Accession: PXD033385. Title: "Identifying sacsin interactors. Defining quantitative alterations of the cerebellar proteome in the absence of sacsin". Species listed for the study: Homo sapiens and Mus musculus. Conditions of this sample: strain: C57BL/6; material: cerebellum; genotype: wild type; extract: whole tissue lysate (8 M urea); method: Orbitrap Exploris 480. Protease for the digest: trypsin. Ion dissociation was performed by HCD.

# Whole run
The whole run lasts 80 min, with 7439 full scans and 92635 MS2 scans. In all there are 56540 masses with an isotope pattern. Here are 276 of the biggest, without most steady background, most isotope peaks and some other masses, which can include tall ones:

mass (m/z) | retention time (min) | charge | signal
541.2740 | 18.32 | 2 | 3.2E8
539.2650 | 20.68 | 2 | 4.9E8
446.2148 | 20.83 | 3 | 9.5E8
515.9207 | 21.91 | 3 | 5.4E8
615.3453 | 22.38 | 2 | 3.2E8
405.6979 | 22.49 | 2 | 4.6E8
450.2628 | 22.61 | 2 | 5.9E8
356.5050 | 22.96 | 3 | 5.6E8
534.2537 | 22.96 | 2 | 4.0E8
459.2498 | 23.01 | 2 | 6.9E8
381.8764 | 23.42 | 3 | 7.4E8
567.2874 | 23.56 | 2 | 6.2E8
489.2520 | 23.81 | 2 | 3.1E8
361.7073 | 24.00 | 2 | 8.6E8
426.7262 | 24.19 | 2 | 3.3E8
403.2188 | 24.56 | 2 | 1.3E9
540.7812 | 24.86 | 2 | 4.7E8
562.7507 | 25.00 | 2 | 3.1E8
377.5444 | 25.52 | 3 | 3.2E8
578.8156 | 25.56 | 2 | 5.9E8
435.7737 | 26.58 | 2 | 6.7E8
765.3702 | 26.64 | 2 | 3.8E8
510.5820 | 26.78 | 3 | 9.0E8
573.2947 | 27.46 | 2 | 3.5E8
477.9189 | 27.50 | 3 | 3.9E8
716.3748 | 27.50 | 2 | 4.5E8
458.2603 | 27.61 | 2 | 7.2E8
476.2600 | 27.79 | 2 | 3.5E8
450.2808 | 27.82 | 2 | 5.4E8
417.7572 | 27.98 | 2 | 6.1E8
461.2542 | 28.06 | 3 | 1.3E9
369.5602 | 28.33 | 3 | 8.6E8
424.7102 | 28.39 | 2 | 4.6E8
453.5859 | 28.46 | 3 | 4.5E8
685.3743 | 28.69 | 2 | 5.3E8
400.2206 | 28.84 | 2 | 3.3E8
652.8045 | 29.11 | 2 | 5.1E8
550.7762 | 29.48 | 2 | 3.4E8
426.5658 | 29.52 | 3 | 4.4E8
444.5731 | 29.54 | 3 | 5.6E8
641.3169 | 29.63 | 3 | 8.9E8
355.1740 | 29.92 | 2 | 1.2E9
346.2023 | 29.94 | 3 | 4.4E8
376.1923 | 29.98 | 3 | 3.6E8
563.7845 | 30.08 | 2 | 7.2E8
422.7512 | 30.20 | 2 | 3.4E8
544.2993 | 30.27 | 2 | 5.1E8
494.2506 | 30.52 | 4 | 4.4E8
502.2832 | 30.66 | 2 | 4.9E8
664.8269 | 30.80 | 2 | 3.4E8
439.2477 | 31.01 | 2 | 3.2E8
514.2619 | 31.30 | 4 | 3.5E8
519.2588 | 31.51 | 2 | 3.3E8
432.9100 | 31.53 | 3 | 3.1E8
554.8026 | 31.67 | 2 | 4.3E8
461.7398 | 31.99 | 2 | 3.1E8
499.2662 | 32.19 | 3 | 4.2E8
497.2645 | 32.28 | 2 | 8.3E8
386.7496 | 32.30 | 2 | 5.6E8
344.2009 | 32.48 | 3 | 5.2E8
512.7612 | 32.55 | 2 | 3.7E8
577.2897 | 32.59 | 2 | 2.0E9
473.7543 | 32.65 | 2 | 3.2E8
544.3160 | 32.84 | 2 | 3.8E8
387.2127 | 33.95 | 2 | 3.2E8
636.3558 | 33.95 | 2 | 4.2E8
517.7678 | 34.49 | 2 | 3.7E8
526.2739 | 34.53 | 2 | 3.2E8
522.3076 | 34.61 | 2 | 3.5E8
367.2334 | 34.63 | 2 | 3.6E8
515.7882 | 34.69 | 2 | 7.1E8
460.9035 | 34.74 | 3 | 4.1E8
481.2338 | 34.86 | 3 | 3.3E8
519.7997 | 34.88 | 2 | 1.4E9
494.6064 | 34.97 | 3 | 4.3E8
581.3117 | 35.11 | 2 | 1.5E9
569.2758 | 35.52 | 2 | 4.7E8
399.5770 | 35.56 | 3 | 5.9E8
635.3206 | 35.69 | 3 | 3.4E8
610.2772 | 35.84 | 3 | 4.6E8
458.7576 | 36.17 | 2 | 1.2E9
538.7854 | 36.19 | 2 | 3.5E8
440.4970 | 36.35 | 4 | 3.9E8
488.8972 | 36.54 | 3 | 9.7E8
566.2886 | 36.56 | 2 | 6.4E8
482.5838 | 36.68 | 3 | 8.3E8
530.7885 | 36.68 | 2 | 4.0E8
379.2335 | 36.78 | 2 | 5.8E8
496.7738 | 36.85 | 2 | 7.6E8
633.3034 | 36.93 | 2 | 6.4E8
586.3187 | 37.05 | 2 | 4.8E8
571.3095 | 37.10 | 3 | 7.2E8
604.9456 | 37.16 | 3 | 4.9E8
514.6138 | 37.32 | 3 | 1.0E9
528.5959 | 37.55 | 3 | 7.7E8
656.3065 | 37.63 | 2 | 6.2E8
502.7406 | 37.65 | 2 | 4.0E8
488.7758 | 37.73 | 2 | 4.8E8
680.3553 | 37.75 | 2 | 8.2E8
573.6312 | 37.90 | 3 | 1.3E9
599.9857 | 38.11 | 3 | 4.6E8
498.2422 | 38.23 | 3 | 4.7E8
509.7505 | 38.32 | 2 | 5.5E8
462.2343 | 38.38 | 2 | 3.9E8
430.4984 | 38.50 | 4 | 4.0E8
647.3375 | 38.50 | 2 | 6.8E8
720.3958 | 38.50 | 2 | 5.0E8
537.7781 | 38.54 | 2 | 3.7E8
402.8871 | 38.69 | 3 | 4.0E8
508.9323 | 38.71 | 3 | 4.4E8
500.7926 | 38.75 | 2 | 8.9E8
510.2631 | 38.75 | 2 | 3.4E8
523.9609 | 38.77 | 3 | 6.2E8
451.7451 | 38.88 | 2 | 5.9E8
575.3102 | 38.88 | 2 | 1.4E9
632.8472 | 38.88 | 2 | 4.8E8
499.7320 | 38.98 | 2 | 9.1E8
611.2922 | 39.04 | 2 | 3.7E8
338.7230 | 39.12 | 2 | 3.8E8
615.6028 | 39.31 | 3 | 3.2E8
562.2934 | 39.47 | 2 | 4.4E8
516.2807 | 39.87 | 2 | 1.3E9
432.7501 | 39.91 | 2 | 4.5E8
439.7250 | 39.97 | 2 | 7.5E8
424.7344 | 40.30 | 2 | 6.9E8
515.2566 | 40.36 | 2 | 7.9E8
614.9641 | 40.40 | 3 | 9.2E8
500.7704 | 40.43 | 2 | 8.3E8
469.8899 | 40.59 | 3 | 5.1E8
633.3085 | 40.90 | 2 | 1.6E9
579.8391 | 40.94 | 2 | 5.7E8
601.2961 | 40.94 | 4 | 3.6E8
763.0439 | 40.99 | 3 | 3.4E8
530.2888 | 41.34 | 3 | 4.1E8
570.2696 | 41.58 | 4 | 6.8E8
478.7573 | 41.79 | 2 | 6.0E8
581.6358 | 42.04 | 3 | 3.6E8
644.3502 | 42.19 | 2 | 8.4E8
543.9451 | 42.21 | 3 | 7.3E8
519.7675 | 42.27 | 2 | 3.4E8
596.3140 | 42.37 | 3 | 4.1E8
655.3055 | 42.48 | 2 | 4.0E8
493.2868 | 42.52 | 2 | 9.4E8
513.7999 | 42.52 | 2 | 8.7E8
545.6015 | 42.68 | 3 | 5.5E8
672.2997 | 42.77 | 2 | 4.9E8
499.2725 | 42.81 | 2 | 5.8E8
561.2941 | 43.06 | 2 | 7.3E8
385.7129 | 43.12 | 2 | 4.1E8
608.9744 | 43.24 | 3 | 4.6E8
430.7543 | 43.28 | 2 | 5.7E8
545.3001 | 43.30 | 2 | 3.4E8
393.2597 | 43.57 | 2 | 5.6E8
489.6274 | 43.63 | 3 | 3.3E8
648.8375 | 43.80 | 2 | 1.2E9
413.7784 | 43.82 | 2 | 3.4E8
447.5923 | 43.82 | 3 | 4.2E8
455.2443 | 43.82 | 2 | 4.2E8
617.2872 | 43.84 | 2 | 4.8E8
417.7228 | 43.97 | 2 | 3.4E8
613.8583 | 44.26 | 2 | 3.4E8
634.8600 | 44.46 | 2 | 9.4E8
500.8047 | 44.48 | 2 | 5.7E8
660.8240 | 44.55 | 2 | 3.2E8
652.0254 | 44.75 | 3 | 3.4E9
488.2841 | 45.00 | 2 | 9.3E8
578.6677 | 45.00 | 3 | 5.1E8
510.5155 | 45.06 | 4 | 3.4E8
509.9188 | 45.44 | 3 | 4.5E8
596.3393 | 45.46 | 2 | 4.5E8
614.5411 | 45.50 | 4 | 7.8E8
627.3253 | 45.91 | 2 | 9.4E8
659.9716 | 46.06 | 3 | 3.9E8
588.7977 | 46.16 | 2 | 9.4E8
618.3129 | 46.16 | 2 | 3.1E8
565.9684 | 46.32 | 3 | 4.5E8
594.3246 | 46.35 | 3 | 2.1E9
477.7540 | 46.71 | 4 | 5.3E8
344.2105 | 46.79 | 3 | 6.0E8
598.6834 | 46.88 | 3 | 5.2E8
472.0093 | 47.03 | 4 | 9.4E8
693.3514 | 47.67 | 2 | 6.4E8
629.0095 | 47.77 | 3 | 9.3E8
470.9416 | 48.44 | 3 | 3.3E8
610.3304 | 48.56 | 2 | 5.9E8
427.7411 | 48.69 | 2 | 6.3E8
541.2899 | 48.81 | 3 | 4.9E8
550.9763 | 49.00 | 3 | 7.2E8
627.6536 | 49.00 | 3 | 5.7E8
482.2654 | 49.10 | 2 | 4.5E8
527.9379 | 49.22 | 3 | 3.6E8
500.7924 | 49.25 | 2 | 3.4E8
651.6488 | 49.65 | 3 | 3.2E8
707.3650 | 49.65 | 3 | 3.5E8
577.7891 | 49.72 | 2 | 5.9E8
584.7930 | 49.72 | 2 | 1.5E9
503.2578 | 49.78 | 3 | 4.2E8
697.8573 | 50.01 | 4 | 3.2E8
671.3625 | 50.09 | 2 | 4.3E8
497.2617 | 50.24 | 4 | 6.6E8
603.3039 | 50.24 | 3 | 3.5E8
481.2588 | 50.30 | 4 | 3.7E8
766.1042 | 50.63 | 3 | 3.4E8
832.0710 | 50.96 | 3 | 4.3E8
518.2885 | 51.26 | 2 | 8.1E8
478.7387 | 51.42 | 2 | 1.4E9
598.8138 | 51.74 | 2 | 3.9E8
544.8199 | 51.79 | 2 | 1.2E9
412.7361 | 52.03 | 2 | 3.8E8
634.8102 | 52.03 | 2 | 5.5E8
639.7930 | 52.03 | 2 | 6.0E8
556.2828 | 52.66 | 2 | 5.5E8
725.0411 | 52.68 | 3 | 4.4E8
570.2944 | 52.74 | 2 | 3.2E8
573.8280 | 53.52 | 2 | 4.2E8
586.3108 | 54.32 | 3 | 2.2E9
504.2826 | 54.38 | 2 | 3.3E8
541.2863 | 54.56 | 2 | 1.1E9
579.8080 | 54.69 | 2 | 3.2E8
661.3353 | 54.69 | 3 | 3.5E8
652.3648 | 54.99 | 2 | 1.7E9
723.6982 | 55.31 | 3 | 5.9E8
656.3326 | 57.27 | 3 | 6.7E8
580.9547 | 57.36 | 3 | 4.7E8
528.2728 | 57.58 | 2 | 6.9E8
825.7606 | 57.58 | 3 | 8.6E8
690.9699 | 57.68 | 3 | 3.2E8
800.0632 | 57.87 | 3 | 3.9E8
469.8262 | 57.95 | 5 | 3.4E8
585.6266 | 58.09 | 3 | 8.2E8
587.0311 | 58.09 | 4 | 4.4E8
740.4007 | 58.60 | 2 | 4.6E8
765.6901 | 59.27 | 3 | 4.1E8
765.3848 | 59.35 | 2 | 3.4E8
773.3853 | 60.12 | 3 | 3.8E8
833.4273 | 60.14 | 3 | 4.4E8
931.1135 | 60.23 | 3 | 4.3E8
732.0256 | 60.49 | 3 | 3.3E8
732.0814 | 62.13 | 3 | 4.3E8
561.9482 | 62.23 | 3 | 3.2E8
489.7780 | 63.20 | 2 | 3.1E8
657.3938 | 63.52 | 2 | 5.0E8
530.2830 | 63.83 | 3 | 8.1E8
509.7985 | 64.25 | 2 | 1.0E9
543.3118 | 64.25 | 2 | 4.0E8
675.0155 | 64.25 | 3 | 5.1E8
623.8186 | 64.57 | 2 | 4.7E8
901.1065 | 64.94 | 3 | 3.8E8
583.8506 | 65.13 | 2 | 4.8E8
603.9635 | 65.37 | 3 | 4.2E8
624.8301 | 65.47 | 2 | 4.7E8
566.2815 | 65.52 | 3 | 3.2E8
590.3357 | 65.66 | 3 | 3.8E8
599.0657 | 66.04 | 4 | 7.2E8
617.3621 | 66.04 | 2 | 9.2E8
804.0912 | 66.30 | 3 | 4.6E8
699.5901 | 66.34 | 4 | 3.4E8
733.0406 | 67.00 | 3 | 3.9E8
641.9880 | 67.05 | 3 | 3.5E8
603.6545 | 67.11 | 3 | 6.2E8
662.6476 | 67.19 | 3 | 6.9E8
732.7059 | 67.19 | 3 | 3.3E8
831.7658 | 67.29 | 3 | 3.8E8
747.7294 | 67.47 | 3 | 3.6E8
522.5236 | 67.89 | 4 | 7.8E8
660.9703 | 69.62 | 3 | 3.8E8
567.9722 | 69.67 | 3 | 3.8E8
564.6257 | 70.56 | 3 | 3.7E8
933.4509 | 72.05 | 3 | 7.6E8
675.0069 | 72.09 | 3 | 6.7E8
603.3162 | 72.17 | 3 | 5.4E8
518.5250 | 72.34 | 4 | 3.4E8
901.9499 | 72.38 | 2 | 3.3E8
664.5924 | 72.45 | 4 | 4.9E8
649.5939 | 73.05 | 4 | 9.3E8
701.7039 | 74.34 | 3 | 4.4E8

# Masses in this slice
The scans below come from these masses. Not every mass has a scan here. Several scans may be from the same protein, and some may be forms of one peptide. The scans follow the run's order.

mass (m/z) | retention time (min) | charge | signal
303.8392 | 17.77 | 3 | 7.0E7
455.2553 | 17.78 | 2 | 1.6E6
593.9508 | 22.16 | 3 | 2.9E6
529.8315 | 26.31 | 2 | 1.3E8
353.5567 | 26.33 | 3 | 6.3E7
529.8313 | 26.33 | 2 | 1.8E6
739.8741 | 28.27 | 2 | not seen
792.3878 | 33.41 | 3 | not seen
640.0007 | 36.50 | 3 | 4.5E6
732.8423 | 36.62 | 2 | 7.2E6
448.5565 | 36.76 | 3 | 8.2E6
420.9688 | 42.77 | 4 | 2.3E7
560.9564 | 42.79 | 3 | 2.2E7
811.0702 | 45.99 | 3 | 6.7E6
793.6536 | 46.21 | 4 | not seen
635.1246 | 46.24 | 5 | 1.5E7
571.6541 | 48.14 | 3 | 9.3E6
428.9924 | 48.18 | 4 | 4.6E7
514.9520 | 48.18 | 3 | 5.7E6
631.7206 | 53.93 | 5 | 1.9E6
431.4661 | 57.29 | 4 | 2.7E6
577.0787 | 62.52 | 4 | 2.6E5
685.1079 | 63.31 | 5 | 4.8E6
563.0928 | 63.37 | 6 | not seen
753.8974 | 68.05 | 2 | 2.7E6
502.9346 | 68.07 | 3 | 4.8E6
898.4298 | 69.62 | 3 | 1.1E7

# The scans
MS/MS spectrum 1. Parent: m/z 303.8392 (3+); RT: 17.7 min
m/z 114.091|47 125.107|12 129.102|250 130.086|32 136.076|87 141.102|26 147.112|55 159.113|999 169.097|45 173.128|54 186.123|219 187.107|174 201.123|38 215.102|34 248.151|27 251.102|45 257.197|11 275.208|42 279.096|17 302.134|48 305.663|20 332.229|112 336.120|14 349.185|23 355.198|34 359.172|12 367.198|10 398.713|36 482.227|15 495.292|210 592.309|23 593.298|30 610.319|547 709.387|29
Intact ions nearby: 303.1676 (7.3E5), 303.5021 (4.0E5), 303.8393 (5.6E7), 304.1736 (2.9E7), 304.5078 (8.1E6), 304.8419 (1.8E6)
Peptide: LSVDYGKK
Est. probability: 0.99
Alternatives: none
Source protein: Tubulin alpha-1B chain (Tuba1b, P05213) (or a close relative)
Annotation: 159.11 (SV-CO internal), 610.32 (y5), 129.10 (y1-H2O), 186.12 (GK internal), 495.29 (y4), 187.11 (SV internal), 332.23 (y3), 136.08 (Imm-Y), 147.11 (y1), 173.13 (a2), 302.13 (SVD internal), 169.10 (SV-H2O internal), 251.10 (DY-CO internal), 275.21 (y2), 201.12 (b2), 398.71 (y7++), 215.10 (VD internal), 355.20 (y6++), 130.09 (y1-NH3), 593.30 (y5-NH3), 709.39 (y6), 248.15 (y4++), 349.19 (YGK internal), 592.31 (y5-H2O), 305.66 (y5++), 279.10 (DY internal), 336.12 (DYG internal), 257.20 (y2-H2O)

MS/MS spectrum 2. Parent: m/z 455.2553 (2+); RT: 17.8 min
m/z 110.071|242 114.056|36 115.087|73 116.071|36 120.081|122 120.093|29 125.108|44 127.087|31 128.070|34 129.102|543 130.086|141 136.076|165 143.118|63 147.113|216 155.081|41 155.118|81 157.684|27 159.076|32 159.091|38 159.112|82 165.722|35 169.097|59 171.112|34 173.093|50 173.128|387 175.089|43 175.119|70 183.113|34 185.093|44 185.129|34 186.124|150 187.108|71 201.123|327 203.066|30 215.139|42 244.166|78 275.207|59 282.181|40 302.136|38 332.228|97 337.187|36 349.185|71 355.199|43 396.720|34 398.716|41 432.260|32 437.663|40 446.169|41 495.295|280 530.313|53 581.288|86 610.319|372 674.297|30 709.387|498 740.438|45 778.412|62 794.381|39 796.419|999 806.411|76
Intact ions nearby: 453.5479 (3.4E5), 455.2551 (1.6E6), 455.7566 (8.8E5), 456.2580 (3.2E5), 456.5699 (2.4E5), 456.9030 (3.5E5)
Same neutral mass as scan 1, in a different charge state and at about the same time. Recurring here: scan 1's y1, y2, y3, y4, y5, y6, y6++ and y7++.
Peptide: LSVDYGKK
Est. probability: 0.99
Alternatives: none
Source protein: Tubulin alpha-1B chain (Tuba1b, P05213) (or a close relative)
Annotation: 796.42 (y7), 129.10 (y1-H2O), 709.39 (y6), 173.13 (a2), 610.32 (y5), 201.12 (b2), 495.30 (y4), 147.11 (y1), 136.08 (Imm-Y), 186.12 (GK internal), 130.09 (y1-NH3), 332.23 (y3), 159.11 (SV-CO internal), 349.19 (YGK internal), 187.11 (SV internal), 778.41 (y7-H2O), 169.10 (SV-H2O internal), 275.21 (y2), 355.20 (y6++), 398.72 (y7++), 282.18 (b3-H2O), 302.14 (SVD internal), 183.11 (b2-H2O)

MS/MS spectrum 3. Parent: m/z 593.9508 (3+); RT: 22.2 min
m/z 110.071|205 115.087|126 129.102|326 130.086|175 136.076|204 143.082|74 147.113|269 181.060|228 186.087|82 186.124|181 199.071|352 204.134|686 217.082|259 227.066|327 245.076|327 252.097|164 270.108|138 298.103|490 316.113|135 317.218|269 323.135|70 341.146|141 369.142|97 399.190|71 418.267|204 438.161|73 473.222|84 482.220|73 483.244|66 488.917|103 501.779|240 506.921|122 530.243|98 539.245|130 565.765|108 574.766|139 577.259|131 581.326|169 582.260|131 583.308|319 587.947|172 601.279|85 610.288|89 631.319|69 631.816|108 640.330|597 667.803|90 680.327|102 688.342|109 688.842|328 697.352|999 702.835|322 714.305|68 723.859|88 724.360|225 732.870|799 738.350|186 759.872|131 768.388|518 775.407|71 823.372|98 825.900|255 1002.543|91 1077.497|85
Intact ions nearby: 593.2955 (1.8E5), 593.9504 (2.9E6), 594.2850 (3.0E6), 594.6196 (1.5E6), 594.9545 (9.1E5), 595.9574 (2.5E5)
Peptide: EDAANNYARGHYTIGK
Est. probability: 0.99
Alternatives: none
Source protein: Tubulin alpha-1B chain (Tuba1b, P05213) (or a close relative)
Annotation: 697.35 (y12++), 732.87 (y13++), 204.13 (y2), 640.33 (y11++), 768.39 (y14++), 298.10 (b3-H2O), 688.84 (y12-NH3++), 245.08 (b2), 227.07 (b2-H2O), 129.10 (y1-H2O), 583.31 (y10++), 317.22 (y3), 147.11 (y1), 217.08 (a2), 825.90 (y15++), 501.78 (y9++), 724.36 (y13-NH3++), 110.07 (Imm-H), 136.08 (Imm-Y), 418.27 (y4), 186.12 (y2-H2O), 130.09 (y1-NH3), 587.95 (precursor-H2O+++), 581.33 (y5), 316.11 (b3), 759.87 (y14-NH3++), 115.09 (AA-CO internal), 688.34 (y12-H2O++), 631.82 (y11-NH3++), 488.92 (y13+++), 369.14 (b4-H2O), 1002.54 (y9), 723.86 (y13-H2O++), 186.09 (AN internal), 143.08 (AA internal), 775.41 (y7), 631.32 (y11-H2O++)

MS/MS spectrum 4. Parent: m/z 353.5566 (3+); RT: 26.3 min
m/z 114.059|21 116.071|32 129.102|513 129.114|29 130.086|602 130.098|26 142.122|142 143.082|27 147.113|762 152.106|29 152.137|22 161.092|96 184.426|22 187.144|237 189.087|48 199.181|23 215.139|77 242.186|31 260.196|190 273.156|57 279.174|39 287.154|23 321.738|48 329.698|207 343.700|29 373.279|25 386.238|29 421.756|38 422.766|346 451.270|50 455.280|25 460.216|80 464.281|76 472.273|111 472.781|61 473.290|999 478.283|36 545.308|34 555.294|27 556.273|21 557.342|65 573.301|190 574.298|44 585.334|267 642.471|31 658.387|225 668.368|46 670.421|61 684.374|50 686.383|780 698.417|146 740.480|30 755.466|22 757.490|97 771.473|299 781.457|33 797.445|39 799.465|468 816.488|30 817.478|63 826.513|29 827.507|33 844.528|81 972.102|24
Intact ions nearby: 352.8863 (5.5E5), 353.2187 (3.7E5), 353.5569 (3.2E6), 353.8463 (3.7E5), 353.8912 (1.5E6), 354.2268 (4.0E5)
Peptide: ITSDRLLIK
Est. probability: 0.99
Alternatives: none
Source protein: Dihydropyrimidinase-related protein 2 (Dpysl2, O08553) (or a close relative)
Annotation: 473.29 (y8++), 686.38 (b6), 147.11 (y1), 130.09 (y1-NH3), 129.10 (y1-H2O), 799.47 (b7), 422.77 (y7++), 771.47 (a7), 187.14 (y3++), 658.39 (a6), 260.20 (y2), 573.30 (b5), 757.49 (y6), 161.09 (TS-CO internal), 844.53 (y7), 460.22 (TSDR internal), 215.14 (b2), 464.28 (y8-H2O++), 321.74 (y5++), 189.09 (TS internal), 668.37 (b6-H2O), 545.31 (a5), 827.51 (y7-NH3), 781.46 (b7-H2O), 242.19 (y2-H2O), 642.47 (y5), 740.48 (y6-NH3), 343.70 (b6++), 129.11 (Imm-R), 826.51 (y7-H2O), 555.29 (b5-H2O), 373.28 (y3), 287.15 (b5++), 556.27 (b5-NH3)

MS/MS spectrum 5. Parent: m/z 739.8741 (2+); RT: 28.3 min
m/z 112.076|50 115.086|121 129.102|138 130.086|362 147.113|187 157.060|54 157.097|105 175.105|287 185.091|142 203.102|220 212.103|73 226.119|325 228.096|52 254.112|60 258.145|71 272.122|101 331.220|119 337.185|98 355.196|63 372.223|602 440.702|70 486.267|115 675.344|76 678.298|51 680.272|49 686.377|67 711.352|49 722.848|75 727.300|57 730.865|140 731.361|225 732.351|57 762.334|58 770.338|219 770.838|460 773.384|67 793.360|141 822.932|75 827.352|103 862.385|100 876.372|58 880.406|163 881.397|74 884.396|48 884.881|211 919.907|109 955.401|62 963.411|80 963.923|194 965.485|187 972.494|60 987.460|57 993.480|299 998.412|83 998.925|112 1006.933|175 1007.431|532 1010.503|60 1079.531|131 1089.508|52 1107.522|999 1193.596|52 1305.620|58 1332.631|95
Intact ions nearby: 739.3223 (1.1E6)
Peptide: ERAC(+57.02)YLSINPQK
Est. probability: 0.99
Alternatives: none
Source protein: Alpha-centractin (Actr1a, P61164) (or a close relative)
Annotation: 1107.52 (b9), 372.22 (y3), 130.09 (y1-NH3), 226.12 (PQ internal), 993.48 (b8), 731.36 (precursor-NH3++), 965.49 (a8), 147.11 (y1), 793.36 (b6), 730.87 (precursor-H2O++), 129.10 (y1-H2O), 1079.53 (a9), 486.27 (y4), 862.39 (b7-H2O), 1332.63 (b11), 212.10 (NP internal), 258.15 (y2-NH3), 440.70 (b7++), 686.38 (y6), 355.20 (y3-NH3), 1193.60 (y10), 1089.51 (b9-H2O)

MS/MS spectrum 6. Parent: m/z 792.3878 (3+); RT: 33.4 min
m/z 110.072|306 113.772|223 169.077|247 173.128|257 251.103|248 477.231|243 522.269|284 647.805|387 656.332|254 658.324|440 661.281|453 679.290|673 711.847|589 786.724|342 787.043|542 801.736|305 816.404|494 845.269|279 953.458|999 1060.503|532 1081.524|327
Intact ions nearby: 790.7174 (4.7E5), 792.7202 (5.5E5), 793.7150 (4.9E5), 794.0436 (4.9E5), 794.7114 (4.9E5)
Peptide: SLNNFRAEQPHQHAMYYLR
Est. probability: 0.60
Alternatives: none
Source protein: Insulin-degrading enzyme (Ide, Q9JHR7), if the peptide is right
Annotation: 953.46 (y7), 711.85 (b12++), 1060.50 (b9), 816.40 (y6), 658.32 (y10++), 647.81 (b11++), 786.72 (precursor-NH3+++), 1081.52 (y8), 110.07 (Imm-H), 173.13 (a2), 477.23 (y7++)

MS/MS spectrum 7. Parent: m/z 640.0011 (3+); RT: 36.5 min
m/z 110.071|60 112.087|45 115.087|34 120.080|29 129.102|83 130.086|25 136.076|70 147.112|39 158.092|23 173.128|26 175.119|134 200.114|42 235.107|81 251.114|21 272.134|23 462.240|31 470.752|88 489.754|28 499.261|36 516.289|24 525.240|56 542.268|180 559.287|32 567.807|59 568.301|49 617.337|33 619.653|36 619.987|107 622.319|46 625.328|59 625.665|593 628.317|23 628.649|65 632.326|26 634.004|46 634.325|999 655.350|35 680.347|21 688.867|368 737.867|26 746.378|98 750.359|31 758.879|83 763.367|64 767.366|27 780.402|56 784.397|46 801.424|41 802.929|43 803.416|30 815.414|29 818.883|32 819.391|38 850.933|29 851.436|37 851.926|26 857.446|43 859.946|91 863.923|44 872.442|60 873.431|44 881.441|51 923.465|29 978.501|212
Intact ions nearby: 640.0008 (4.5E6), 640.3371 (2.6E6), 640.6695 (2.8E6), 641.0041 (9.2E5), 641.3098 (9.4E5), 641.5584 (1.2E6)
Peptide: (+43.01)-RNLDIERPTYTNLNR
Est. probability: 0.80
Alternatives: none
Source protein: Tubulin alpha-1B chain (Tuba1b, P05213) (or a close relative), if the peptide is right
Annotation: 634.33 (precursor-NH3+++), 688.87 (y11++), 978.50 (y8), 542.27 (b4), 175.12 (y1), 746.38 (y12++), 859.95 (y14++), 470.75 (b7++), 758.88 (b12++), 136.08 (Imm-Y), 763.37 (y6-NH3), 872.44 (b14++), 567.81 (y9++), 780.40 (y6), 525.24 (b4-NH3), 881.44 (y7), 634.00 (precursor-H2O+++), 784.40 (b6), 112.09 (Imm-R-NH3), 863.92 (b14-NH3++), 802.93 (y13++), 200.11 (b1), 851.44 (y14-NH3++), 499.26 (y4-NH3), 655.35 (b5), 617.34 (y5), 559.29 (y9-NH3++), 750.36 (b12-NH3++), 462.24 (b7-NH3++), 850.93 (y14-H2O++), 815.41 (b13++), 923.47 (b7-NH3), 489.75 (y8++), 767.37 (b6-NH3), 632.33 (y10++), 737.87 (y12-NH3++), 516.29 (y4), 158.09 (y1-NH3), 272.13 (y2-NH3)

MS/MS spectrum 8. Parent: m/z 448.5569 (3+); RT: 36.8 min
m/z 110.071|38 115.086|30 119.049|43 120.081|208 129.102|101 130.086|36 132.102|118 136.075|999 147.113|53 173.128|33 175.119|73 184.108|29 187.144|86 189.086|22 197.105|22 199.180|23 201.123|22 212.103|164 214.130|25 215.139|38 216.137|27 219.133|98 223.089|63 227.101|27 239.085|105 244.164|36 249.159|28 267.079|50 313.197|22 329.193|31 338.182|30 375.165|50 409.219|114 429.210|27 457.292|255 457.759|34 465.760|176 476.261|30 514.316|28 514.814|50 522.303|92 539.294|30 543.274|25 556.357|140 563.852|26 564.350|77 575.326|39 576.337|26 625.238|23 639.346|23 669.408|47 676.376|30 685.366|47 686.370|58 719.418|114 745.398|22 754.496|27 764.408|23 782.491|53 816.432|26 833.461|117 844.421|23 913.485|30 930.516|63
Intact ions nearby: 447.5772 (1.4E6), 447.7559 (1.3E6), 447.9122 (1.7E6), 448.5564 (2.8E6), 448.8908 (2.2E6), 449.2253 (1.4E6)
Peptide: YCFPNYVGRPK
Est. probability: 0.99
Alternatives: none
Source protein: Alpha-centractin (Actr1a, P61164) (or a close relative)
Annotation: 136.08 (Imm-Y), 457.29 (y4), 120.08 (Imm-F), 465.76 (y8++), 212.10 (PN internal), 556.36 (y5), 833.46 (y7), 719.42 (y6), 239.09 (a2), 129.10 (y1-H2O), 930.52 (y8), 147.11 (y1), 267.08 (b2), 375.17 (PNY internal), 244.16 (y2), 130.09 (y1-NH3), 476.26 (YVGR internal), 913.49 (y8-NH3), 539.29 (y9++), 184.11 (PN-CO internal), 816.43 (y7-NH3), 214.13 (GR internal), 625.24 (b5), 313.20 (VGR internal)

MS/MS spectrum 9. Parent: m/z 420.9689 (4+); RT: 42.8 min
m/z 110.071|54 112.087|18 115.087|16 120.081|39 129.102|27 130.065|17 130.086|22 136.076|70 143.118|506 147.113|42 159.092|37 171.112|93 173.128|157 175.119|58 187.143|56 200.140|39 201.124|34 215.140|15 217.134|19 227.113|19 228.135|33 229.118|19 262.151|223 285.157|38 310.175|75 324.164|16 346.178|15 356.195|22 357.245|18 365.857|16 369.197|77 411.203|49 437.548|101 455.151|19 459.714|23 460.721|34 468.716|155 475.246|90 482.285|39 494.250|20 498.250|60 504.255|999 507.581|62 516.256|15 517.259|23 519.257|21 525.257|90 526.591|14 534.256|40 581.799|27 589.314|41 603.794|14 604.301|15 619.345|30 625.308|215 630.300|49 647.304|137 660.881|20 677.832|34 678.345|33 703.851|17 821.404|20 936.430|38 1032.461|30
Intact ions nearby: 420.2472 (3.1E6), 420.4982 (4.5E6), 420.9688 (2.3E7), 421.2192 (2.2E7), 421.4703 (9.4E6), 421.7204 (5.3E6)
Peptide: NLGAYIIDSDHLGHR
Est. probability: 0.90
Alternatives: none
Source protein: Bifunctional coenzyme A synthase (Coasy, Q9DBL7)
Annotation: 468.72 (y8++), 525.26 (y9++), 369.20 (y3), 310.18 (y5++), 136.08 (Imm-Y), 175.12 (y1), 110.07 (Imm-H), 411.20 (y7++), 200.14 (a2), 482.29 (y4), 285.16 (b3), 936.43 (y8), 228.14 (b2), 619.35 (y5), 581.80 (y10++), 459.71 (y8-H2O++), 356.20 (b4), 519.26 (b5), 821.40 (y7), 455.15 (DSDH internal), 112.09 (Imm-R-NH3), 516.26 (y9-H2O++)

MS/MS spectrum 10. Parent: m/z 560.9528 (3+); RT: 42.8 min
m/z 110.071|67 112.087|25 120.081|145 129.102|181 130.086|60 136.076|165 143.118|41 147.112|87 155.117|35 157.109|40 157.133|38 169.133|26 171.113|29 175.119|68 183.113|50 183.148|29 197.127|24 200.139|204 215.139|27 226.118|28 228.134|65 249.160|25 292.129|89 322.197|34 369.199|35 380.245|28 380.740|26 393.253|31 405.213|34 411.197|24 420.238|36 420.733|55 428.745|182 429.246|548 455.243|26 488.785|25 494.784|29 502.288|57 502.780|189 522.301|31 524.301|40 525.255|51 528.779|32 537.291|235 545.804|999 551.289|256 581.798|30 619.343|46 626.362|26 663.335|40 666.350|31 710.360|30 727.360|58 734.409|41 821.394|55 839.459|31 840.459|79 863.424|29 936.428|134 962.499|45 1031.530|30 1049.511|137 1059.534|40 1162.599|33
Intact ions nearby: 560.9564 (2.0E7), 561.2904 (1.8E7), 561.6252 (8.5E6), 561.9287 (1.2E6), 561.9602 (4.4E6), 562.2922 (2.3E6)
Same neutral mass as scan 9, in a different charge state and at about the same time. Shared peaks include that scan's y1, y3, y5, y7, y7++, y8, y9++ and y10++.
Peptide: NLGAYIIDSDHLGHR
Est. probability: 0.99
Alternatives: none
Source protein: Bifunctional coenzyme A synthase (Coasy, Q9DBL7)
Annotation: 200.14 (a2), 136.08 (Imm-Y), 1049.51 (y9), 936.43 (y8), 292.13 (GAY internal), 175.12 (y1), 110.07 (Imm-H), 228.13 (b2), 727.36 (y13++), 821.39 (y7), 525.26 (y9++), 619.34 (y5), 663.34 (y11++), 157.11 (y1-H2O), 369.20 (y3), 405.21 (LGAY internal), 1162.60 (y10), 581.80 (y10++), 112.09 (Imm-R-NH3), 411.20 (y7++)

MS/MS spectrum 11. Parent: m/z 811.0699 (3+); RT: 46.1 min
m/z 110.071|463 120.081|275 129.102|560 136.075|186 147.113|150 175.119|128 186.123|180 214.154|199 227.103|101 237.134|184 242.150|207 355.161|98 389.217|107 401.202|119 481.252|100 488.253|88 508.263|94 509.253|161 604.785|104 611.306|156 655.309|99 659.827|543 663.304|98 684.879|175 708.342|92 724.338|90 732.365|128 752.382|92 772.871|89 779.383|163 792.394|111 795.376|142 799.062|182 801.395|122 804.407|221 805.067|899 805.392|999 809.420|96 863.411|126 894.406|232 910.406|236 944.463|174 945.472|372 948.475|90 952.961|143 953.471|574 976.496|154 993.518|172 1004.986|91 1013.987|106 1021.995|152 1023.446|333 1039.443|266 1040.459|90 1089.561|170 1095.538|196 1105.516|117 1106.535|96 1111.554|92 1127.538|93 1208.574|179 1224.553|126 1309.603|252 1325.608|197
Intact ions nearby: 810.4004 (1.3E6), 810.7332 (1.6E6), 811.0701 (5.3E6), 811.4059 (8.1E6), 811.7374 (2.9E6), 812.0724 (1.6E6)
Peptide: not identified

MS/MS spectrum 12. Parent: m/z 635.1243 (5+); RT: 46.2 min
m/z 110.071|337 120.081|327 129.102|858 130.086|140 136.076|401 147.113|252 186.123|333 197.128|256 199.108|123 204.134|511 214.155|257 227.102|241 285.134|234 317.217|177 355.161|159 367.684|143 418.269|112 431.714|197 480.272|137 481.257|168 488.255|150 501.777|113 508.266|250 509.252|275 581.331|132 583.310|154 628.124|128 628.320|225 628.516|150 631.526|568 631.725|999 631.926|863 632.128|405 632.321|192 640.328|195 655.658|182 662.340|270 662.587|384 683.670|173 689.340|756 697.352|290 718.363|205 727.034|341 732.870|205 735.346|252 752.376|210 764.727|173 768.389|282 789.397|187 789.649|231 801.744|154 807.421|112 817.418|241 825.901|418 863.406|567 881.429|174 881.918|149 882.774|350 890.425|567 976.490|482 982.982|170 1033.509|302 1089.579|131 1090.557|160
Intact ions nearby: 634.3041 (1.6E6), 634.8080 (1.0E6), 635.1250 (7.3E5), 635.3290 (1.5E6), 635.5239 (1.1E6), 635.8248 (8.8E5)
Relative to scan 3, the neutral mass is about 1391.75 Da heavier. Shared peaks include that scan's y5, y9++, y10++, y11++, y12++, y13++, y14++ and y15++.
Peptide: QLFHPEQLITGKEDAANNYARGHYTIGK
Est. probability: 0.99
Alternatives: none
Source protein: Tubulin alpha-1B chain (Tuba1b, P05213) (or a close relative)
Annotation: 631.73 (precursor-NH3^5), 631.93 (precursor-NH3^5 M+1), 129.10 (y1-H2O), 689.34 (y19+++), 631.53 (precursor-H2O^5), 890.43 (y16++), 863.41 (b7-NH3), 204.13 (y2), 976.49 (b8-NH3), 825.90 (y15++), 632.13 (precursor-NH3^5 M+2), 136.08 (Imm-Y), 882.77 (y24+++), 727.03 (y20+++), 110.07 (Imm-H), 186.12 (y2-H2O), 120.08 (Imm-F), 1033.51 (y19++), 697.35 (y12++), 768.39 (y14++), 509.25 (b4-NH3), 214.16 (a2), 147.11 (y1), 735.35 (b6-NH3), 508.27 (b4-H2O), 227.10 (PE internal), 285.13 (FH internal), 752.38 (b6), 732.87 (y13++), 431.71 (b7-H2O++), 640.33 (y11++), 655.66 (y18+++), 317.22 (y3), 764.73 (y21+++), 982.98 (y18++), 355.16 (PEQ internal), 583.31 (y10++), 488.26 (b8-H2O++), 881.92 (y16-NH3++), 367.68 (b6-H2O++), 130.09 (y1-NH3), 581.33 (y5), 1089.58 (b9-NH3), 199.11 (PE-CO internal), 501.78 (y9++), 418.27 (y4), 807.42 (y22+++)

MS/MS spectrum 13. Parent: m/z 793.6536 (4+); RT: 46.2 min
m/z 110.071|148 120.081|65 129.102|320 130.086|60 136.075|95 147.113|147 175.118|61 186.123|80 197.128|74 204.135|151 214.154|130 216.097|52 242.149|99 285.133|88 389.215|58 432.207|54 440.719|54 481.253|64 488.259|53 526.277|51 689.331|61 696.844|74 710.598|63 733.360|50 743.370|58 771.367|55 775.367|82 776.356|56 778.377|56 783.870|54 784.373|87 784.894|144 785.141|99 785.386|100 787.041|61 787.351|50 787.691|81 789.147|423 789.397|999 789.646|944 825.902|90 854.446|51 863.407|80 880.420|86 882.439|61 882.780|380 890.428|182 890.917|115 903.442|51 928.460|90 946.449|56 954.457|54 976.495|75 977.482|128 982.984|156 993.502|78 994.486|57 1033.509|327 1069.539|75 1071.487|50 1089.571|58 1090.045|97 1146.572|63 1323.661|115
The same neutral mass as scan 12, in a different charge state and at about the same time. The peaks in common include that scan's y1, y2, y15++, y16++, y18++, y19++, y19+++ and y24+++.
Peptide: QLFHPEQLITGKEDAANNYARGHYTIGK
Est. probability: 0.90
Alternatives: none
Source protein: Tubulin alpha-1B chain (Tuba1b, P05213) (or a close relative)
Annotation: 789.40 (precursor-NH3++++), 789.65 (precursor-NH3++++ M+1), 789.15 (precursor-H2O++++), 882.78 (y24+++), 1033.51 (y19++), 129.10 (y1-H2O), 890.43 (y16++), 982.98 (y18++), 204.14 (y2), 110.07 (Imm-H), 147.11 (y1), 214.15 (a2), 977.48 (y26+++), 1323.66 (y24++), 242.15 (b2), 1090.05 (y20++), 136.08 (Imm-Y), 928.46 (y25+++), 825.90 (y15++), 285.13 (FH internal), 880.42 (b7), 186.12 (y2-H2O), 863.41 (b7-NH3), 993.50 (b8), 976.50 (b8-NH3), 120.08 (Imm-F), 1146.57 (y21++), 689.33 (y19+++), 130.09 (y1-NH3), 389.22 (b3), 1089.57 (b9-NH3), 440.72 (b7++), 954.46 (y17++), 432.21 (b7-NH3++), 488.26 (b8-H2O++), 526.28 (b4), 854.45 (b15++)

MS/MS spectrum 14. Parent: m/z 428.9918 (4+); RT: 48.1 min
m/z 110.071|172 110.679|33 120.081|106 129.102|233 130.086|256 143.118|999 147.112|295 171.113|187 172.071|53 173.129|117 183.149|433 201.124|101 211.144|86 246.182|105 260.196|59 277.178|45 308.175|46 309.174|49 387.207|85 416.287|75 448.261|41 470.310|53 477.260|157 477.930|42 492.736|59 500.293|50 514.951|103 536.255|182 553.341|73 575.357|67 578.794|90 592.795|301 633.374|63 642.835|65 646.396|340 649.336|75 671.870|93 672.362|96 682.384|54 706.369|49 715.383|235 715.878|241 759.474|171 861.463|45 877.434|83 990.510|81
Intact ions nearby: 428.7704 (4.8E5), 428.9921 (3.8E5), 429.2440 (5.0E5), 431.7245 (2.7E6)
Peptide: GLLSIRYPMEHGIVK
Est. probability: 0.99
Alternatives: none
Source protein: Alpha-centractin (Actr1a, P61164)
Annotation: 143.12 (a2), 147.11 (y1), 130.09 (y1-NH3), 715.88 (y12++ M+1), 715.38 (y12++), 129.10 (y1-H2O), 171.11 (b2), 110.07 (Imm-H), 477.26 (y12+++), 173.13 (LS-CO internal), 246.18 (y2), 514.95 (y13+++), 201.12 (LS internal), 671.87 (y11++), 649.34 (b11++), 416.29 (y4), 553.34 (y5), 682.38 (y6), 470.31 (LSIR internal), 706.37 (y12-H2O++), 277.18 (y5++)

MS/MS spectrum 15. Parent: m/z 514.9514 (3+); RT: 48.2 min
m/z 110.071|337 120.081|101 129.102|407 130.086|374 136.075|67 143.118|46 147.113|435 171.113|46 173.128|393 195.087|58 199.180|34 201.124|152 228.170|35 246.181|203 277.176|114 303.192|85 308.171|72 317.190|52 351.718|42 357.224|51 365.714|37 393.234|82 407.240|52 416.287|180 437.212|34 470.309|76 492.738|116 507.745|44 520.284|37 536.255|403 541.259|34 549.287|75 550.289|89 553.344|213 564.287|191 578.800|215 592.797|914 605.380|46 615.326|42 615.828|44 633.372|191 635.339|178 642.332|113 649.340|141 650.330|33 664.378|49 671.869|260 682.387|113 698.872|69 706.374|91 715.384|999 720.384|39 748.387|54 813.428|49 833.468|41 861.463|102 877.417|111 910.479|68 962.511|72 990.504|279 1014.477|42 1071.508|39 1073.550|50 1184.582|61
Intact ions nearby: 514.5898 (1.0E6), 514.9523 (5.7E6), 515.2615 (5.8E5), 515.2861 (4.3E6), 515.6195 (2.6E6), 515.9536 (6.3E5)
Against scan 14, this peptide measures about 170.11 Da lighter. The two peak together, so the shorter may have broken off the longer in the ion source. Recurring here: that scan's y1, y2, y4, y5, y5++, y6, y11++ and y12++. Moved by the same mass, divided by the ion's charge: that scan's b11++ to 564.29 (b9++ here).
Peptide: LSIRYPMEHGIVK
Est. probability: 0.99
Alternatives: none
Source protein: Alpha-centractin (Actr1a, P61164)
Annotation: 715.38 (y12++), 592.80 (b10++), 147.11 (y1), 129.10 (y1-H2O), 173.13 (a2), 130.09 (y1-NH3), 110.07 (Imm-H), 990.50 (b8), 671.87 (y11++), 553.34 (y5), 246.18 (y2), 633.37 (b5), 564.29 (b9++), 416.29 (y4), 201.12 (b2), 649.34 (b11++), 277.18 (y5++), 682.39 (y6), 861.46 (b7), 706.37 (y12-H2O++), 470.31 (b4), 308.17 (HGI internal), 962.51 (a8), 698.87 (b12++), 910.48 (y8), 136.08 (Imm-Y), 1184.58 (b10), 195.09 (HG internal), 407.24 (HGIV internal), 317.19 (b5++), 357.22 (SIR internal), 1073.55 (y9), 664.38 (y6-H2O), 813.43 (y7), 143.12 (GI-CO internal), 171.11 (GI internal), 605.38 (a5), 615.83 (y10++ M+1), 615.33 (y10++), 833.47 (a7), 520.28 (SIRY internal), 365.71 (b6++), 228.17 (y2-H2O), 437.21 (EHGI internal)

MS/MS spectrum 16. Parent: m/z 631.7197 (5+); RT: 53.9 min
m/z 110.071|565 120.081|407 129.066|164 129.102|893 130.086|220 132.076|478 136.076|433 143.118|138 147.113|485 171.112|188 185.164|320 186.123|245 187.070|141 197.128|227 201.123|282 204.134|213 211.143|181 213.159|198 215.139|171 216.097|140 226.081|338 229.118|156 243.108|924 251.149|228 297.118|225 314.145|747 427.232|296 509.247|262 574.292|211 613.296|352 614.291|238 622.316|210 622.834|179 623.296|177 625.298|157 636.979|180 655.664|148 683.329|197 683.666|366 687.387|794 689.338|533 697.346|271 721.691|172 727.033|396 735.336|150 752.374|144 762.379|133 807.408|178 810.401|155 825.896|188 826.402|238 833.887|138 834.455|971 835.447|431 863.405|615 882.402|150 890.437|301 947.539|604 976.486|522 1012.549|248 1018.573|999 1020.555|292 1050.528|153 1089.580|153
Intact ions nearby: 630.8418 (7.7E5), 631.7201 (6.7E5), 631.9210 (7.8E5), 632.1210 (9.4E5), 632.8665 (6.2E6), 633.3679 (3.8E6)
Against scan 12, this peptide measures about 17.02 Da lighter. The peaks in common include scan 12's y2, y12++, y15++, y16++, y18+++, y19+++, y20+++ and y22+++. Moved by the same mass: that scan's b6 to 735.34.
Peptide: (-17.03)-QLFHPEQLITGKEDAANNYARGHYTIGK
Est. probability: 0.90
Alternatives: none
Source protein: Tubulin alpha-1B chain (Tuba1b, P05213) (or a close relative)
Annotation: 129.10 (y1-H2O), 863.41 (b7), 110.07 (Imm-H), 689.34 (y19+++), 976.49 (b8), 147.11 (y1), 136.08 (Imm-Y), 120.08 (Imm-F), 727.03 (y20+++), 890.44 (y16++), 201.12 (y4-NH3++), 697.35 (y12++), 509.25 (b4), 186.12 (y2-H2O), 826.40 (y15++ M+1), 197.13 (a2), 130.09 (y1-NH3), 204.13 (y2), 825.90 (y15++), 807.41 (y22+++), 810.40 (b14++), 1089.58 (b9), 735.34 (b6), 655.66 (y18+++)

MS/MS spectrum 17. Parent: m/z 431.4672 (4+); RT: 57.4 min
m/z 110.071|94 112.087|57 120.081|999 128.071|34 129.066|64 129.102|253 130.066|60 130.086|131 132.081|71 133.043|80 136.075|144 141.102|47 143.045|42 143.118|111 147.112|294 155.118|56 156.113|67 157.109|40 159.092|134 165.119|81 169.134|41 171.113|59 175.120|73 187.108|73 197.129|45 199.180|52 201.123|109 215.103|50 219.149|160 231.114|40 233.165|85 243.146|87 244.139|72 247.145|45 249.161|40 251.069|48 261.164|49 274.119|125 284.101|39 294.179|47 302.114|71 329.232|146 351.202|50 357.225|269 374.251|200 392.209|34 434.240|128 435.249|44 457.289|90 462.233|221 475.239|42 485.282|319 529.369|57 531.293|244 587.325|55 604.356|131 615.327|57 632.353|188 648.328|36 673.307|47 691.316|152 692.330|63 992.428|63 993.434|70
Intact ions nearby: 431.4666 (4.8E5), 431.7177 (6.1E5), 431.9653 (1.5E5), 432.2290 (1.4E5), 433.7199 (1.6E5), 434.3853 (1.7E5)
Peptide: RSIQFVDWC(+57.02)PT(-18.01)GFK
Est. probability: 0.90
Alternatives: none
Source protein: Tubulin alpha-1B chain (Tuba1b, P05213) (or a close relative)
Annotation: 120.08 (Imm-F), 485.28 (b4), 147.11 (y1), 357.23 (b3), 129.10 (y1-H2O), 531.29 (y5), 632.35 (b5), 219.15 (FV-CO internal), 691.32 (y6), 329.23 (a3), 159.09 (Imm-W), 604.36 (a5), 130.09 (y1-NH3), 434.24 (y4), 274.12 (DW-CO internal), 201.12 (SI internal), 457.29 (a4), 243.15 (b4++), 133.04 (Imm-C(cam)), 187.11 (VD-CO internal), 244.14 (b2), 302.11 (DW internal), 993.43 (y8 M+1), 992.43 (y8), 112.09 (Imm-R-NH3), 615.33 (b5-NH3), 215.10 (VD internal), 351.20 (y3), 673.31 (y6-H2O), 294.18 (y2), 247.15 (FV internal)

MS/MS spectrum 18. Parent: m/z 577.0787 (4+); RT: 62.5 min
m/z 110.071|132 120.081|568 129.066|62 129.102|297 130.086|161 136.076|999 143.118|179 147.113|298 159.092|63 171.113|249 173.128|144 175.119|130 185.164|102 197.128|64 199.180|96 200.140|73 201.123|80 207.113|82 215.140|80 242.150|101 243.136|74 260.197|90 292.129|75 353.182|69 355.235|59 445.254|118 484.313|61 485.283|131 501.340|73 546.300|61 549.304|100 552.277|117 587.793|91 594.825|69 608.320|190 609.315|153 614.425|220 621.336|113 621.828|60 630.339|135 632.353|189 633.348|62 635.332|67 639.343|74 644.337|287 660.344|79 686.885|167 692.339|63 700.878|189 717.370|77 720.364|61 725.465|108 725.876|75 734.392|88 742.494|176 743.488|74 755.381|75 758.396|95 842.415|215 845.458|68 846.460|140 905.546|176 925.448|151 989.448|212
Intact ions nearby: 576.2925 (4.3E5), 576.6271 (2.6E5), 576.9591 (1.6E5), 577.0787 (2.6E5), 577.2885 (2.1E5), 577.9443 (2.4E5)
Peptide: FRLENGKEELALYQIQLLK
Est. probability: 0.99
Alternatives: none
Source protein: Bifunctional coenzyme A synthase (Coasy, Q9DBL7)
Annotation: 136.08 (Imm-Y), 120.08 (Imm-F), 147.11 (y1), 129.10 (y1-H2O), 644.34 (b11++), 614.43 (y5), 700.88 (b12++), 632.35 (a5), 905.55 (y7), 130.09 (y1-NH3), 630.34 (y16+++), 552.28 (b9++), 725.47 (y6-NH3), 242.15 (QI internal), 260.20 (y2), 215.14 (LE-CO internal), 660.34 (b5), 717.37 (b6), 292.13 (YQ internal), 243.14 (LE internal), 501.34 (y4), 845.46 (b7), 635.33 (b11-H2O++), 546.30 (b4), 484.31 (y4-NH3), 355.24 (IQL internal)

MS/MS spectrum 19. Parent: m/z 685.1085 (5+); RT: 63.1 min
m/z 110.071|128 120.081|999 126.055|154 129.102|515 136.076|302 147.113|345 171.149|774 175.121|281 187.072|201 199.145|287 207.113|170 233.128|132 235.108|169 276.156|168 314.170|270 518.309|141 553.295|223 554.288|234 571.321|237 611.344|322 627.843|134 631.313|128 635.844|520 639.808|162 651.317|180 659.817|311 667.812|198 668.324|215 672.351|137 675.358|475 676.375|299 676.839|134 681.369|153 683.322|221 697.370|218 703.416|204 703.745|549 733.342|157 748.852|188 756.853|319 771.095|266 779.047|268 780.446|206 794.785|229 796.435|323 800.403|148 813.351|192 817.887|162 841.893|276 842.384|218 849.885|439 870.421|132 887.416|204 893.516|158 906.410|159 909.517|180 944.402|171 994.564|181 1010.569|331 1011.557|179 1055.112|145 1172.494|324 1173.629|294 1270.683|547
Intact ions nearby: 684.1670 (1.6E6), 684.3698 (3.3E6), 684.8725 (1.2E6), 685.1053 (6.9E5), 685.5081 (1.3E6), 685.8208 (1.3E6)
Peptide: RAFVHW(+31.99)YVGEGMEEGEFSEAREDM(+15.99)AALEK
Est. probability: 0.30
Alternatives: none
Source protein: Tubulin alpha-1B chain (Tuba1b, P05213) (or a close relative), if the peptide is right
Annotation: 120.08 (Imm-F), 129.10 (y1-H2O), 849.89 (y15++), 147.11 (y1), 1172.49 (b20++), 611.34 (b5), 756.85 (y13++), 136.08 (Imm-Y), 314.17 (ALE internal), 683.32 (y12++), 667.81 (b11++), 651.32 (y12-CH4SO++), 276.16 (y2), 817.89 (y15-CH4SO++), 639.81 (y11++), 733.34 (b12++), 110.07 (Imm-H)

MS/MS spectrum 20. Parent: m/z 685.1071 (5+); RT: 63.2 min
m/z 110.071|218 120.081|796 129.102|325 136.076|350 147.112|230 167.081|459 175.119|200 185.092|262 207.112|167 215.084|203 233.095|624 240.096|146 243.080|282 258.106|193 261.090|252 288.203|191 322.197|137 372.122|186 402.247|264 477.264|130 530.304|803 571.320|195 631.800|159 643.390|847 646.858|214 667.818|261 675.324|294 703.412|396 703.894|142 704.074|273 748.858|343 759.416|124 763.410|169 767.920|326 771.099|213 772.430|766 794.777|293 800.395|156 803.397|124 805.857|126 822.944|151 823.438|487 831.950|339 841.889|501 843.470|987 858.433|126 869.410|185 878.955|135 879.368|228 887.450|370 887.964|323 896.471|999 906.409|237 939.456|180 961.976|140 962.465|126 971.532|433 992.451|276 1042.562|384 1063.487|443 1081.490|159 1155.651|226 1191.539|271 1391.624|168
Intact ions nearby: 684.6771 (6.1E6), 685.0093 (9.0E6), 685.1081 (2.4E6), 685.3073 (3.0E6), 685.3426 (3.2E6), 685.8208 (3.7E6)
Peptide: RAFVHW(+31.99)YVGEGM(+15.99)EEGEFSEAREDMAALEK
Est. probability: 0.30
Alternatives: none
Source protein: Tubulin alpha-1B chain (Tuba1b, P05213) (or a close relative), if the peptide is right
Annotation: 120.08 (Imm-F), 841.89 (y15++), 136.08 (Imm-Y), 748.86 (y13++), 129.10 (y1-H2O), 675.32 (y12++), 667.82 (b11++), 906.41 (y8), 147.11 (y1), 110.07 (Imm-H), 631.80 (y11++), 805.86 (b13++)

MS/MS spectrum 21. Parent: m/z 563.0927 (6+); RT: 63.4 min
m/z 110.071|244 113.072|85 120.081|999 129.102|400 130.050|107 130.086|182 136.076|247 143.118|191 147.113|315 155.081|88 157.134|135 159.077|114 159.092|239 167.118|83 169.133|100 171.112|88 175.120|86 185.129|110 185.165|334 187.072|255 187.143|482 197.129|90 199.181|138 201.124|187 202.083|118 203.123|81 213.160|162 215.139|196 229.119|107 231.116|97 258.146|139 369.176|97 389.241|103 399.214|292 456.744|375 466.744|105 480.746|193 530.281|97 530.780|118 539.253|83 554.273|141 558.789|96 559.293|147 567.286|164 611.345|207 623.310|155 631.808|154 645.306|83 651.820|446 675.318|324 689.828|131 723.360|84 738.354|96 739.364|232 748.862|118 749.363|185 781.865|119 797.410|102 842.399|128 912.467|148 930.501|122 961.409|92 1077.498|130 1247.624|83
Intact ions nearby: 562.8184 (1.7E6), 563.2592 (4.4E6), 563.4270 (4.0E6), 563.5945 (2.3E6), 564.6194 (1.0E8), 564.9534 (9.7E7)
Peptide: RAFVHWYVGEGMEEGEFSEAREDMAALEK
Est. probability: 0.99
Alternatives: none
Source protein: Tubulin alpha-1B chain (Tuba1b, P05213) (or a close relative)
Annotation: 120.08 (Imm-F), 651.82 (b11++), 129.10 (y1-H2O), 675.32 (y12++), 147.11 (y1), 399.21 (b6++), 187.07 (GE internal), 136.08 (Imm-Y), 110.07 (Imm-H), 159.09 (Imm-W), 611.35 (b5), 480.75 (b7++), 749.36 (y13++ M+1), 130.09 (y1-NH3), 567.29 (y10++), 623.31 (b10++), 631.81 (y11++), 258.15 (y2-H2O), 157.13 (AL-CO internal), 781.87 (b13++), 748.86 (y13++), 530.78 (b8++ M+1), 159.08 (GE-CO internal), 185.13 (AL internal), 389.24 (y3), 797.41 (b6), 530.28 (b8++), 558.79 (b9++)

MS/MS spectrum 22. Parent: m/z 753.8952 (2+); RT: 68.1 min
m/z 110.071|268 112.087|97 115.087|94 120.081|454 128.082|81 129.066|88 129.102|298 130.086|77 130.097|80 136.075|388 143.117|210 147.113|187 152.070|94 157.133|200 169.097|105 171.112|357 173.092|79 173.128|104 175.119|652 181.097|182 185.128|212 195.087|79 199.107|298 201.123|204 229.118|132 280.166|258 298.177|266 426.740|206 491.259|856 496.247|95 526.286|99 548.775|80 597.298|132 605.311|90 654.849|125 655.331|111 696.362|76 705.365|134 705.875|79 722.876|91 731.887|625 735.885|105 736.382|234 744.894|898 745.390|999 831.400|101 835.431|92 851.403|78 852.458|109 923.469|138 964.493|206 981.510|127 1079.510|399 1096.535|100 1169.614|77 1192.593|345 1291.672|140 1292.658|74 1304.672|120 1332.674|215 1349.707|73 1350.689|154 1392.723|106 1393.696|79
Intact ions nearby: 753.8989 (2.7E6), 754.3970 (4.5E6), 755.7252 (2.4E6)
Peptide: PTVIDEVRTGTYR
Est. probability: 0.99
Alternatives: none
Source protein: Tubulin alpha-1B chain (Tuba1b, P05213) (or a close relative)
Annotation: 745.39 (precursor-NH3++), 744.89 (precursor-H2O++), 491.26 (y8++), 175.12 (y1), 1079.51 (y9-NH3), 136.08 (Imm-Y), 171.11 (a2), 1192.59 (y10-NH3), 199.11 (b2), 298.18 (b3), 280.17 (b3-H2O), 736.38 (b7-H2O), 1332.67 (b12), 964.49 (y8-NH3), 426.74 (y7++), 201.12 (TV internal), 181.10 (b2-H2O), 1291.67 (y11-NH3), 705.37 (y12++), 597.30 (y5), 229.12 (ID internal), 981.51 (y8), 654.85 (y11++), 655.33 (b6), 852.46 (y7), 1392.72 (y12-NH3), 173.13 (TV-CO internal), 1096.54 (y9), 526.29 (b5), 112.09 (Imm-R-NH3), 496.25 (y4), 835.43 (y7-NH3), 605.31 (y10++), 548.78 (y9++), 1169.61 (b11), 696.36 (y12-H2O++)

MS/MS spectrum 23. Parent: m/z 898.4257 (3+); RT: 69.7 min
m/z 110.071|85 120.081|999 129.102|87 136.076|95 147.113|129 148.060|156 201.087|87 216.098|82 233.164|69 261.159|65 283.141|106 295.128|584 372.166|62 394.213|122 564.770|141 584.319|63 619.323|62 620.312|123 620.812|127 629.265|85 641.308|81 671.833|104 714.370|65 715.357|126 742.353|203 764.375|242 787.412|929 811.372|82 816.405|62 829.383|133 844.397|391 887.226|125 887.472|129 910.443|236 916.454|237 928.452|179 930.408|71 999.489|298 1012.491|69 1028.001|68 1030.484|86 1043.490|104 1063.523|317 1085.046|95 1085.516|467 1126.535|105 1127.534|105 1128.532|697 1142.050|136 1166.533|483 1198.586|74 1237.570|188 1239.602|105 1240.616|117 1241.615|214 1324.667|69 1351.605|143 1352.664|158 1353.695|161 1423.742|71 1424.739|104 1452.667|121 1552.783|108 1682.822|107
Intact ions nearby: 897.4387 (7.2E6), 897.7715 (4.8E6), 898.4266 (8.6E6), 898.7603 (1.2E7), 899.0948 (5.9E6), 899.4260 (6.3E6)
Peptide: AYHEQLSVAEITNACFEPANQMVK
Est. probability: 0.99
Alternatives: none
Source protein: Tubulin alpha-1B chain (Tuba1b, P05213) (or a close relative)
Annotation: 120.08 (Imm-F), 787.41 (y7), 1128.53 (b10), 1166.53 (y10), 1063.52 (y9), 999.49 (b9), 764.38 (b14++), 916.45 (y8), 910.44 (b8-H2O), 1241.62 (b11), 742.35 (b6), 1237.57 (y11), 928.45 (b8), 1351.61 (y12), 564.77 (b10++), 829.38 (b7), 147.11 (y1), 394.21 (y7++), 1452.67 (y13), 283.14 (PAN internal), 671.83 (b12++), 136.08 (Imm-Y), 129.10 (y1-H2O), 201.09 (AE internal), 629.27 (b5), 110.07 (Imm-H), 216.10 (TN internal), 811.37 (b7-H2O), 641.31 (PANQMV internal), 619.32 (y5), 372.17 (b3)

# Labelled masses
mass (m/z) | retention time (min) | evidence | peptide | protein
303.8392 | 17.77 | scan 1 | LSVDYGKK | Tuba1b (or a close relative)
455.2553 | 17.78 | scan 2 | LSVDYGKK | Tuba1b (or a close relative)
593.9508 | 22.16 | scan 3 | EDAANNYARGHYTIGK | Tuba1b (or a close relative)
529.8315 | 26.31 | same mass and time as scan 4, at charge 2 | ITSDRLLIK | Dpysl2 (or a close relative)
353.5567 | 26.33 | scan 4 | ITSDRLLIK | Dpysl2 (or a close relative)
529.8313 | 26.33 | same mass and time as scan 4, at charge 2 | ITSDRLLIK | Dpysl2 (or a close relative)
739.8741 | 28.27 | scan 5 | ERAC(+57.02)YLSINPQK | Actr1a (or a close relative)
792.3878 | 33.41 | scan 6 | SLNNFRAEQPHQHAMYYLR (uncertain) | Ide, if the peptide is right
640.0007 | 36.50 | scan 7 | (+43.01)-RNLDIERPTYTNLNR (uncertain) | Tuba1b (or a close relative), if the peptide is right
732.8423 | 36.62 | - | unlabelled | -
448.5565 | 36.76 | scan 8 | YCFPNYVGRPK | Actr1a (or a close relative)
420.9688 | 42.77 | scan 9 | NLGAYIIDSDHLGHR | Coasy
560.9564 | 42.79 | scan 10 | NLGAYIIDSDHLGHR | Coasy
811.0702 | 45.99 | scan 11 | unlabelled | -
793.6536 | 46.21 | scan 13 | QLFHPEQLITGKEDAANNYARGHYTIGK | Tuba1b (or a close relative)
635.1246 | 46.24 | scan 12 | QLFHPEQLITGKEDAANNYARGHYTIGK | Tuba1b (or a close relative)
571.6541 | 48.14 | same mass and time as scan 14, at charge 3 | GLLSIRYPMEHGIVK | Actr1a
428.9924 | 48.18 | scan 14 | GLLSIRYPMEHGIVK | Actr1a
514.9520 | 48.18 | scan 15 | LSIRYPMEHGIVK | Actr1a
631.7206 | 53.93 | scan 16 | (-17.03)-QLFHPEQLITGKEDAANNYARGHYTIGK | Tuba1b (or a close relative)
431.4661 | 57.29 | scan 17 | RSIQFVDWC(+57.02)PT(-18.01)GFK | Tuba1b (or a close relative)
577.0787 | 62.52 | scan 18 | FRLENGKEELALYQIQLLK | Coasy
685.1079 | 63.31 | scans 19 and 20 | RAFVHW(+31.99)YVGEGM(+15.99)EEGEFSEAREDMAALEK (only a guess) | Tuba1b (or a close relative), if the peptide is right
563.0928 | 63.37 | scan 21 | RAFVHWYVGEGMEEGEFSEAREDMAALEK | Tuba1b (or a close relative)
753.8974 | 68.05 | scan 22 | PTVIDEVRTGTYR | Tuba1b (or a close relative)
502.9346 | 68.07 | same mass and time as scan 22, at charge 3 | PTVIDEVRTGTYR | Tuba1b (or a close relative)
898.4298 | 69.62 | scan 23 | AYHEQLSVAEITNACFEPANQMVK | Tuba1b (or a close relative)

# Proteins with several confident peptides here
- Scans 1, 2, 3, 12, 13, 16, 17, 21, 22 and 23: 7 peptides of Tubulin alpha-1B chain (Tuba1b, P05213). These scans cover residues 72-112, 157-164, 281-304, 339-352 and 402-430 of its 451 residues. Each could also come from a close relative. Scans 7, 19 and 20 may belong here too.
- Scans 5, 8, 14 and 15: 4 peptides of Alpha-centractin (Actr1a, P61164). These scans cover residues 33-43, 67-81 and 219-230 of its 376 residues. 2 of the peptides could also come from a close relative.
- Scans 9, 10 and 18: 2 peptides of Bifunctional coenzyme A synthase (Coasy, Q9DBL7). These scans cover residues 300-318 and 379-393 of its 563 residues.